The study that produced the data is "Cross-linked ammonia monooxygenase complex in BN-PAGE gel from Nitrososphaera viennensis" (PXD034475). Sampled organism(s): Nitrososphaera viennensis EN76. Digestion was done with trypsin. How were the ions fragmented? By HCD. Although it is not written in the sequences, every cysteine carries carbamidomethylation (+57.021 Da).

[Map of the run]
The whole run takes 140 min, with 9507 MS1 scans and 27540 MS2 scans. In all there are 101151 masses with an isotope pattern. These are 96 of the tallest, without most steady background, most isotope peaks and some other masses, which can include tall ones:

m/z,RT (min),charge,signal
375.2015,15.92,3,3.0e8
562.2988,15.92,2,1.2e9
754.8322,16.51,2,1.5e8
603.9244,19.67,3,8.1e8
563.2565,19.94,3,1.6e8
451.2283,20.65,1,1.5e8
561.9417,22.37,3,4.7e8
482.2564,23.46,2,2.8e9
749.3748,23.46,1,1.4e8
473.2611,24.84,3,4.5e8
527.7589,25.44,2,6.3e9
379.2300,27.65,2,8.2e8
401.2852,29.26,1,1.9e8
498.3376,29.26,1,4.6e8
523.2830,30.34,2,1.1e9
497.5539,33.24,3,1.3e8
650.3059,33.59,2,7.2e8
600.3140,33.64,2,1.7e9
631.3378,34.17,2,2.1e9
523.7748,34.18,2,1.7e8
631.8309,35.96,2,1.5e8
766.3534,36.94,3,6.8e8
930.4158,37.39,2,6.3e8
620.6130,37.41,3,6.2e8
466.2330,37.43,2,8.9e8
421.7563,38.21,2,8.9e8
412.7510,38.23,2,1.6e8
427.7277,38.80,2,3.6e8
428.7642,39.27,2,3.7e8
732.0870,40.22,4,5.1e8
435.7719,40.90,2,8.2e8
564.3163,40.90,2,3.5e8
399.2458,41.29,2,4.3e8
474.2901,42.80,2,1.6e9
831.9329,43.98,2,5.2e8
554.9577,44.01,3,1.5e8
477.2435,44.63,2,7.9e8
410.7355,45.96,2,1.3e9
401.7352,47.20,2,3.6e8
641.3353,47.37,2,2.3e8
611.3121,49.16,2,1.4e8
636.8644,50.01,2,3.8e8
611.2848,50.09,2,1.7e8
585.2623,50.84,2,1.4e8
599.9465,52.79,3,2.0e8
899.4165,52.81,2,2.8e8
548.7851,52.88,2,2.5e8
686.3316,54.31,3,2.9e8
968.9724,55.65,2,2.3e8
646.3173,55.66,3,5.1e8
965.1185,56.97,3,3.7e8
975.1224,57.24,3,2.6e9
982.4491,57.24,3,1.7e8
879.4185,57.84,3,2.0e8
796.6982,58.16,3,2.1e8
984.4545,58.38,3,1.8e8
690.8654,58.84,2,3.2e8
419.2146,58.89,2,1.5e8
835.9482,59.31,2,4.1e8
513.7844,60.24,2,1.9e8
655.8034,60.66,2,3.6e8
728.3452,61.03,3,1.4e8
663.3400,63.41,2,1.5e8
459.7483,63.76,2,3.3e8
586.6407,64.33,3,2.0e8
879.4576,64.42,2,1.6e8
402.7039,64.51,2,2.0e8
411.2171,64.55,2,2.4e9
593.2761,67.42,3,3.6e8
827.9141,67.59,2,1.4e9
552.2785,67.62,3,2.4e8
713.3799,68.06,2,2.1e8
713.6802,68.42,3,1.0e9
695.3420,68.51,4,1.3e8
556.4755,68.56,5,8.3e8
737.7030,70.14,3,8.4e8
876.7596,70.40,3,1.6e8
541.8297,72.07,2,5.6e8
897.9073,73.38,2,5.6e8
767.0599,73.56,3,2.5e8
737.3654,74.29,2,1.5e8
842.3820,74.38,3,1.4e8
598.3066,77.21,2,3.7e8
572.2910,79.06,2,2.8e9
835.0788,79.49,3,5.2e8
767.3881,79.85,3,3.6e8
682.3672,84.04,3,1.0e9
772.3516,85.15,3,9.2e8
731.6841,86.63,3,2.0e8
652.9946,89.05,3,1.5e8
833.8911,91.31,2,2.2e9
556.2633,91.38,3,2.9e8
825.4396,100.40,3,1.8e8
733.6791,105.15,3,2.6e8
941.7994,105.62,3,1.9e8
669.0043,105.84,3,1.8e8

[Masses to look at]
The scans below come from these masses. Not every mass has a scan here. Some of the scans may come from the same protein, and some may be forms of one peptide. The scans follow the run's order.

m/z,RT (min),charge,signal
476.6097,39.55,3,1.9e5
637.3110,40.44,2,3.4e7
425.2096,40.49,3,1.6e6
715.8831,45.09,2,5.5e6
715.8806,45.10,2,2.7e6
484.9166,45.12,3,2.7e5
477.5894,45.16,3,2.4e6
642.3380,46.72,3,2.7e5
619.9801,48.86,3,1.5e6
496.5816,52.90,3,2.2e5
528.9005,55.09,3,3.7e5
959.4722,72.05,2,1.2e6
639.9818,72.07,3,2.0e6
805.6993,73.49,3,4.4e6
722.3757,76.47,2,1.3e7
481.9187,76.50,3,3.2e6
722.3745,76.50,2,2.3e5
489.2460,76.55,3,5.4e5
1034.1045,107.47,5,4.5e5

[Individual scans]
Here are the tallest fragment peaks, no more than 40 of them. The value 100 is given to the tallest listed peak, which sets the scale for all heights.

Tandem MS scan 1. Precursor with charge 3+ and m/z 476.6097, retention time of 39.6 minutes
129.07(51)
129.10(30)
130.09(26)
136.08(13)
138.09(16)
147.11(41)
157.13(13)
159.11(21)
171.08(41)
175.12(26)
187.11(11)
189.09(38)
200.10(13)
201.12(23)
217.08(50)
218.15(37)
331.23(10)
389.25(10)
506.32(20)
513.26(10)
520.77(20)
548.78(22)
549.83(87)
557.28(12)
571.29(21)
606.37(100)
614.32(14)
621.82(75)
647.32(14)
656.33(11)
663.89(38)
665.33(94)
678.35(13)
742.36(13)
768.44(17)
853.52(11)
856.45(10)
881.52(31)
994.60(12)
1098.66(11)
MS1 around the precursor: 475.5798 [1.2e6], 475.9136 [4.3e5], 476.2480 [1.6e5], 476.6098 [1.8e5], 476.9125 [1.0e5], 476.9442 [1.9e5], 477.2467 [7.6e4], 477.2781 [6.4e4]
Suggested sequence: TDISTNRPIVLAK [secure]
Matched peaks:
147.11,y1
218.15,y2
331.23,y3
506.32,y9++
1098.66,y10
549.83,y10++
606.37,y11++
663.89,y12++
217.08,b2
129.10,y1-H2O
130.09,y1-NH3
201.12,y2-NH3
994.60,y9-NH3
189.09,a2

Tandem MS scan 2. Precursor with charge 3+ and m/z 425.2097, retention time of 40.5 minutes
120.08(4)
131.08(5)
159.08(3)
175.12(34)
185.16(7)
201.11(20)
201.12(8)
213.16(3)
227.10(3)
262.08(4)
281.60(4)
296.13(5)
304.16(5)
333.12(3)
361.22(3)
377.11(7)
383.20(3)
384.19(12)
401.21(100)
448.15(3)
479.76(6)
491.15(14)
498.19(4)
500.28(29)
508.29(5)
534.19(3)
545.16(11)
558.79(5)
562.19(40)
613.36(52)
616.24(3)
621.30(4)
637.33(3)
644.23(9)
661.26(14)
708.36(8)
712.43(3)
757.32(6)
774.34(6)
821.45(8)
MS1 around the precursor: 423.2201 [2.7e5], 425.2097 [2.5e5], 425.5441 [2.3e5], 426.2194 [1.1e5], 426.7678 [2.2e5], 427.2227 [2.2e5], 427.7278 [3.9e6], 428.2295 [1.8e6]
Suggested sequence: NDM[Oxidation]NAVLVPER [secure]
Matched peaks:
175.12,y1
304.16,y2
401.21,y3
201.11,y3++
500.28,y4
613.36,y5
712.43,y6
377.11,b3
491.15,b4
562.19,b5
661.26,b6
774.34,b7
383.20,y3-H2O
384.19,y3-NH3
498.19,b5-CH4SO
545.16,b5-NH3
644.23,b6-NH3
757.32,b7-NH3
534.19,a5
185.16,internal VL-CO
213.16,internal VL
227.10,internal PE
262.08,internal M[Oxidation]N
333.12,internal M[Oxidation]NA
448.15,internal DM[Oxidation]NA

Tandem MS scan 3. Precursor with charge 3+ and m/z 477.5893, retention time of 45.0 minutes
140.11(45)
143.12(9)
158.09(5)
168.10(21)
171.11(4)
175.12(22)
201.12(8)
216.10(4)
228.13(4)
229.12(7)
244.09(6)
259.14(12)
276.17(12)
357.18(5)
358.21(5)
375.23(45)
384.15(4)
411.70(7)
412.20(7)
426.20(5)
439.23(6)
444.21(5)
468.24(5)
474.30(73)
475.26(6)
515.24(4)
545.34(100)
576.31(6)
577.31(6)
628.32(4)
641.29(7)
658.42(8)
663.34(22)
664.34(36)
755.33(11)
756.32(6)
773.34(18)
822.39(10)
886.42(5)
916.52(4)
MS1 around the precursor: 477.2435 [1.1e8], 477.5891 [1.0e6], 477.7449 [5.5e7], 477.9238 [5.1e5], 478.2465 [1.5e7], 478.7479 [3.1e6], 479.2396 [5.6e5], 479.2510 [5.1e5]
Suggested sequence: IDQSAGSNIAVVTR [secure]
Matched peaks:
175.12,y1
276.17,y2
375.23,y3
474.30,y4
545.34,y5
658.42,y6
916.52,y9
229.12,b2
357.18,b3
444.21,b4
515.24,b5
773.34,b8
886.42,b9
158.09,y1-NH3
259.14,y2-NH3
358.21,y3-NH3
426.20,b4-H2O
641.29,b7-H2O
755.33,b8-H2O
756.32,b8-NH3
201.12,a2
143.12,internal AV-CO
171.11,internal AV
216.10,internal QS
228.13,internal NI
244.09,internal DQ

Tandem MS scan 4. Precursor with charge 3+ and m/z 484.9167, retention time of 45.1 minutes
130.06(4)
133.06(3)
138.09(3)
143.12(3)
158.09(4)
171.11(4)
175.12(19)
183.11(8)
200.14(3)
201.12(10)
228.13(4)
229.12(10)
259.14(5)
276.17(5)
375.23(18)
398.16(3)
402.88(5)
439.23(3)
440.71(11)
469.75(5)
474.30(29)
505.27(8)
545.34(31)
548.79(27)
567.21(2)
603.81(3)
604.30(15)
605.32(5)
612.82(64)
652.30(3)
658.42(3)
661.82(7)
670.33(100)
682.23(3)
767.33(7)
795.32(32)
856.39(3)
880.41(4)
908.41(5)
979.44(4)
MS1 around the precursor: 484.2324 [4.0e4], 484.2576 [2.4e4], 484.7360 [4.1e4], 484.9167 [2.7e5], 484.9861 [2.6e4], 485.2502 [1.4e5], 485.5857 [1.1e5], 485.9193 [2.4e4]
Suggested sequence: unidentified

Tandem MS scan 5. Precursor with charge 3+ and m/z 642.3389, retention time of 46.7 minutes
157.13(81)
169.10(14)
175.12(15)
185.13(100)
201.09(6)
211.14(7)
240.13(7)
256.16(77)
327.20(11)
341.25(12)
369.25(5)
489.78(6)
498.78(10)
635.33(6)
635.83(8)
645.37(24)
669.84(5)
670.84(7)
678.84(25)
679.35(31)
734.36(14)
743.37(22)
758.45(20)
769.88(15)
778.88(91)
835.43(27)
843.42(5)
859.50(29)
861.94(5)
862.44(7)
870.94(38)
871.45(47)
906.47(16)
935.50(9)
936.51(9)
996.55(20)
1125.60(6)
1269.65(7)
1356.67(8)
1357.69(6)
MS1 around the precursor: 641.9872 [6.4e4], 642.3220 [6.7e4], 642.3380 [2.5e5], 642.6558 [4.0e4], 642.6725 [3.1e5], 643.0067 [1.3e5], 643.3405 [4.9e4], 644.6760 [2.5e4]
Suggested sequence: LAAIAESGSEHTLGQSVVR [secure]
Matched peaks:
175.12,y1
645.37,y6
758.45,y7
859.50,y8
996.55,y9
498.78,y9++
1125.60,y10
1269.65,y12
635.33,y12++
678.84,y13++
743.37,y14++
778.88,y15++
835.43,y16++
870.94,y17++
906.47,y18++
185.13,b2
256.16,b3
369.25,b4
489.78,y9-H2O++
669.84,y13-H2O++
734.36,y14-H2O++
769.88,y15-H2O++
861.94,y17-H2O++
157.13,a2
341.25,a4
201.09,internal AE
327.20,internal AAIA
635.83,y12++ iso1
679.35,y13++ iso1
862.44,y17-H2O++ iso1
871.45,y17++ iso1

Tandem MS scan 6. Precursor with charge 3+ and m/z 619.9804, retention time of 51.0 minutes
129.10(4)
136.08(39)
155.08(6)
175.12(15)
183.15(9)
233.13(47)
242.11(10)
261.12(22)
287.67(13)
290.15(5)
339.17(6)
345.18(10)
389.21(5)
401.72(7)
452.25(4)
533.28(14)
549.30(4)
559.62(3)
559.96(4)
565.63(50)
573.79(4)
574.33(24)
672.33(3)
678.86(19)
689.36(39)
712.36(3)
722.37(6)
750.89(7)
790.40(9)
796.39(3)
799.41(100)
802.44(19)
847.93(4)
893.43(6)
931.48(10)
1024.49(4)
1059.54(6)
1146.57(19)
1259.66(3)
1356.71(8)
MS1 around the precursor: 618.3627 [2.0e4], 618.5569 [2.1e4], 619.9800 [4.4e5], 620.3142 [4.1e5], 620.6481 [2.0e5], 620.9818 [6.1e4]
Suggested sequence: YPPGSPISQELN[Deamidated]GKVDR [secure]
Matched peaks:
175.12,y1
290.15,y2
389.21,y3
574.33,y5
287.67,y5++
689.36,y6
345.18,y6++
802.44,y7
401.72,y7++
931.48,y8
1059.54,y9
1146.57,y10
573.79,y10++
1259.66,y11
1356.71,y12
678.86,y12++
722.37,y13++
750.89,y14++
533.28,y15+++
847.93,y16++
565.63,y16+++
261.12,b2
712.36,b7
672.33,y6-NH3
790.40,y15-H2O++
233.13,a2
155.08,internal PG
242.11,internal PGS
339.17,internal PPGS
452.25,internal PGSPI
549.30,internal PPGSPI
136.08,imm Y

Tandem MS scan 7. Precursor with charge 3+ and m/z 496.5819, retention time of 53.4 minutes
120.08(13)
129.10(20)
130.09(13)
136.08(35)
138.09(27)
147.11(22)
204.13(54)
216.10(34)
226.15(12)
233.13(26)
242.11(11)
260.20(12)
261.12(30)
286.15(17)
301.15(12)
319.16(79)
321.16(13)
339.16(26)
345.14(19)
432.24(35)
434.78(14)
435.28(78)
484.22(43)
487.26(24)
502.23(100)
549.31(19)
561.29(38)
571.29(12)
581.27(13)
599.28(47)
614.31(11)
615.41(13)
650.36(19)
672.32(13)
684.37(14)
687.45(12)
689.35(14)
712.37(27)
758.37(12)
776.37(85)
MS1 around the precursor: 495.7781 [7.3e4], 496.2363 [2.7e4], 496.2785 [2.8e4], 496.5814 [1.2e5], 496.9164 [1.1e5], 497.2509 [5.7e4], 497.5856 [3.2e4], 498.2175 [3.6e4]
Against scan 6, the neutral mass is about 370.20 Da lighter. The peaks in common include scan 6's b2 and b7. Moved by the same mass: that scan's y5 to 204.13 (y2 here), y6 to 319.16 (y3 here), y7 to 432.24 (y4 here), y8 to 561.29 (y5 here), y9 to 689.35 (y6 here).
Suggested sequence: YPPGSPISQELN[Deamidated]GK [secure]
Matched peaks:
147.11,y1
204.13,y2
319.16,y3
432.24,y4
561.29,y5
689.35,y6
776.37,y7
614.31,y12++
261.12,b2
502.23,b5
599.28,b6
712.37,b7
129.10,y1-H2O
130.09,y1-NH3
301.15,y3-H2O
672.32,y6-NH3
758.37,y7-H2O
484.22,b5-H2O
581.27,b6-H2O
233.13,a2
571.29,a6
684.37,a7
216.10,internal SQ
242.11,internal PGS
339.16,internal PPGS
345.14,internal SQE
136.08,imm Y

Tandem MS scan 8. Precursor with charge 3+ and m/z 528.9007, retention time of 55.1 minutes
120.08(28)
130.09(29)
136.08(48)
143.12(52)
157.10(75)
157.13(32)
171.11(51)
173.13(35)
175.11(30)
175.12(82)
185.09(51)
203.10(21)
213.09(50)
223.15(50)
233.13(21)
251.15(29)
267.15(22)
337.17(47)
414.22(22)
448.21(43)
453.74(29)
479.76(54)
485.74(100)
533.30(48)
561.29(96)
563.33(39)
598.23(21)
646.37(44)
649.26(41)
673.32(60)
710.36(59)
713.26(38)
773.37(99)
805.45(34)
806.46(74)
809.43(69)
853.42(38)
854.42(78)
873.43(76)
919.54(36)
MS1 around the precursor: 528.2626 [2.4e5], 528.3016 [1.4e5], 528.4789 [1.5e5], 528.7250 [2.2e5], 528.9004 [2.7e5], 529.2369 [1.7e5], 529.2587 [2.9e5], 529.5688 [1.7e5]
Suggested sequence: RAWFPDVDEM[Oxidation]M[Oxidation]R [secure]
Matched peaks:
175.12,y1
598.23,y4
713.26,y5
414.22,b3
561.29,b4
773.37,b6
649.26,y5-CH4SO
854.42,b7-H2O
533.30,a4
120.08,imm F

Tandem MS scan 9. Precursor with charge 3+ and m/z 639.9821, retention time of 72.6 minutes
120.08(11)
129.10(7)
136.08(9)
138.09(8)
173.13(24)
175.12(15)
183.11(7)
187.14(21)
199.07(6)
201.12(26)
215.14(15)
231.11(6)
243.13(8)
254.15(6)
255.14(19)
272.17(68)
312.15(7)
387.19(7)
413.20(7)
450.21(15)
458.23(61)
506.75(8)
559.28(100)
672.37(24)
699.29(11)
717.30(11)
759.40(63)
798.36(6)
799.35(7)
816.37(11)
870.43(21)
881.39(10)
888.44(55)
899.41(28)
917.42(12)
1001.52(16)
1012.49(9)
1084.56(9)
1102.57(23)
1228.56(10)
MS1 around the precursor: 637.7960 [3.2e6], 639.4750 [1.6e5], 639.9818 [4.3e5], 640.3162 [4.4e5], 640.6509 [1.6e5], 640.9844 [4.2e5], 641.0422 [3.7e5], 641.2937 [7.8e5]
Suggested sequence: LSADENSVTIESLTGEPR [secure]
Matched peaks:
175.12,y1
272.17,y2
458.23,y4
559.28,y5
672.37,y6
759.40,y7
888.44,y8
1001.52,y9
1102.57,y10
201.12,b2
387.19,b4
717.30,b7
816.37,b8
917.42,b9
255.14,y2-NH3
870.43,y8-H2O
1084.56,y10-H2O
183.11,b2-H2O
254.15,b3-H2O
699.29,b7-H2O
798.36,b8-H2O
799.35,b8-NH3
899.41,b9-H2O
1012.49,b10-H2O
1228.56,b12-H2O
173.13,a2
187.14,internal TI-CO
215.14,internal TI
243.13,internal IE

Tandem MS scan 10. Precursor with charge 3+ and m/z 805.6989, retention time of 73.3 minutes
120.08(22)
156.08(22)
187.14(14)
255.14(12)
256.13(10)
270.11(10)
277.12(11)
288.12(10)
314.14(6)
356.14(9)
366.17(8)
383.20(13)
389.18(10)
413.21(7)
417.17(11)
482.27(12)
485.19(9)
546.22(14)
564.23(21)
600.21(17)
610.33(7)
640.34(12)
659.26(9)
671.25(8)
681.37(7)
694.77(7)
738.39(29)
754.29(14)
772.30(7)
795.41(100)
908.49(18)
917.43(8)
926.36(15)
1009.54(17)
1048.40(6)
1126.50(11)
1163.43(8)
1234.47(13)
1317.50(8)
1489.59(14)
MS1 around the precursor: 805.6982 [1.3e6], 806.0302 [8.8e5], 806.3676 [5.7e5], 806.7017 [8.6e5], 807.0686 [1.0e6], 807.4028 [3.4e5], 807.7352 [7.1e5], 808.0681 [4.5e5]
Suggested sequence: EGTFEPEEEDATATIGGAQVQVH [secure]
Matched peaks:
156.08,y1
255.14,y2
383.20,y3
482.27,y4
610.33,y5
681.37,y6
738.39,y7
795.41,y8
908.49,y9
1009.54,y10
288.12,b3
564.23,b5
1048.40,b9
1163.43,b10
1234.47,b11
366.17,y3-NH3
917.43,y18-H2O++
270.11,b3-H2O
417.17,b4-H2O
546.22,b5-H2O
1317.50,b12-H2O
1489.59,b14-H2O
277.12,internal FE
314.14,internal GGAQ
356.14,internal EPE
485.19,internal EPEE
600.21,internal PEEED
671.25,internal PEEEDA
120.08,imm F

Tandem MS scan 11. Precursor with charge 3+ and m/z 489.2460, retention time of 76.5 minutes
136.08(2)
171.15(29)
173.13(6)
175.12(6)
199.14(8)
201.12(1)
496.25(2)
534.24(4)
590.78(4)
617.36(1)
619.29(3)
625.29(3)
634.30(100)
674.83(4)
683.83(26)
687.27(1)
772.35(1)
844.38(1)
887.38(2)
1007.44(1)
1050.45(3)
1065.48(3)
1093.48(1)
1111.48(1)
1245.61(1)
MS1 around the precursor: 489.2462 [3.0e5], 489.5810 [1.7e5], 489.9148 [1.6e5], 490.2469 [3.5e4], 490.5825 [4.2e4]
Suggested sequence: VVSIYSLGESSFR and a sodium ion in place of a proton (+21.982 Da), position not fixed by the fragments [probable]
Matched peaks:
175.12,y1
496.25,y4
534.24,y9++
590.78,y10++
634.30,y11++
683.83,y12++
199.14,b2
687.27,y6-NH3
887.38,y8-NH3
1050.45,y9-NH3
625.29,y11-H2O++
674.83,y12-H2O++
171.15,a2
173.13,internal SI-CO
201.12,internal SI
136.08,imm Y

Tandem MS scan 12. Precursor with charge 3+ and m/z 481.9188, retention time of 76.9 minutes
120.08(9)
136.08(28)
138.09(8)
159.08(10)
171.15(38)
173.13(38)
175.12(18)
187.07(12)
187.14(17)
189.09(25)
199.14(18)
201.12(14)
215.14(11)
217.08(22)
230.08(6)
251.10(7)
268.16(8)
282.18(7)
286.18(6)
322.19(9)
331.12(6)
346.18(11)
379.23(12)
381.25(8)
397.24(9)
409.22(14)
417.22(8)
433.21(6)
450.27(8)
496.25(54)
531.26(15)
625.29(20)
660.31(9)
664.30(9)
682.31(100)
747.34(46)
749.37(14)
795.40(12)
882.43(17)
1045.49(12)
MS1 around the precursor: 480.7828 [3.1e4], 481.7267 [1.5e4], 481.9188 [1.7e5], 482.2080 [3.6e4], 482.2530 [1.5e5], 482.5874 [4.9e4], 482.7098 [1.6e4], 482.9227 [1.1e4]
Against scan 11, this peptide measures about 21.98 Da lighter. Shared peaks include scan 11's b2, y1 and y4.
Suggested sequence: VVSIYSLGESSFR [secure]
Matched peaks:
175.12,y1
322.19,y2
409.22,y3
496.25,y4
625.29,y5
682.31,y6
795.40,y7
882.43,y8
1045.49,y9
199.14,b2
286.18,b3
664.30,y6-H2O
433.21,y8-NH3++
268.16,b3-H2O
381.25,b4-H2O
171.15,a2
159.08,internal GE-CO
173.13,internal SI-CO
187.07,internal GE
189.09,internal ES-CO
201.12,internal SI
217.08,internal ES
251.10,internal YS
120.08,imm F
136.08,imm Y

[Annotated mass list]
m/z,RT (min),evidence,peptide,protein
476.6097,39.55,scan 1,TDISTNRPIVLAK,top6B
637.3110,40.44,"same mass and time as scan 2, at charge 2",NDM[Oxidation]NAVLVPER,Uncharacterized protein (A0A060HFG1)
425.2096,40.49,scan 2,NDM[Oxidation]NAVLVPER,Uncharacterized protein (A0A060HFG1)
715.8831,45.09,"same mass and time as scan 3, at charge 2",IDQSAGSNIAVVTR,Uncharacterized protein (A0A060HFG1)
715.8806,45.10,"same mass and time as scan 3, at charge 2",IDQSAGSNIAVVTR,Uncharacterized protein (A0A060HFG1)
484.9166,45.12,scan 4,unlabelled,-
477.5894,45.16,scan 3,IDQSAGSNIAVVTR,Uncharacterized protein (A0A060HFG1)
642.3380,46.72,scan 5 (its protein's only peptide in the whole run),LAAIAESGSEHTLGQSVVR,copA2 (rests on one peptide)
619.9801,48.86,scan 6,YPPGSPISQELN[Deamidated]GKVDR,Uncharacterized protein (A0A060HFG1)
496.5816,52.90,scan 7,YPPGSPISQELN[Deamidated]GK,Uncharacterized protein (A0A060HFG1)
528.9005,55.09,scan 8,RAWFPDVDEM[Oxidation]M[Oxidation]R,hsp20-4
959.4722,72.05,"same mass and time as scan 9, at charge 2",LSADENSVTIESLTGEPR,hsp20-4
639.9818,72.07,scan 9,LSADENSVTIESLTGEPR,hsp20-4
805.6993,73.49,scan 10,EGTFEPEEEDATATIGGAQVQVH,Uncharacterized protein (A0A060HFG1)
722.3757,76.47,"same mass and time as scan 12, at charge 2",VVSIYSLGESSFR,Uncharacterized protein (A0A060HFG1)
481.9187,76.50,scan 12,VVSIYSLGESSFR,Uncharacterized protein (A0A060HFG1)
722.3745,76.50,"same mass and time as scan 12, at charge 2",VVSIYSLGESSFR,Uncharacterized protein (A0A060HFG1)
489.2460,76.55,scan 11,"VVSIYSLGESSFR, carrying a sodium ion in place of a proton (+21.982 Da) at an undetermined site",Uncharacterized protein (A0A060HFG1)
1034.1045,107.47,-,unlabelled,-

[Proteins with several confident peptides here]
- Scans 2, 3, 6, 7, 10, 11 and 12: 6 peptides of Uncharacterized protein (NVIE_001500, A0A060HFG1). These scans cover residues 27-37, 54-70, 249-284 and 302-315 of its 353 residues.
- Scans 8 and 9: 2 peptides of Heat shock protein Hsp20 (hsp20-4, A0A060HNB5). These scans cover residues 14-25 and 132-149 of its 193 residues.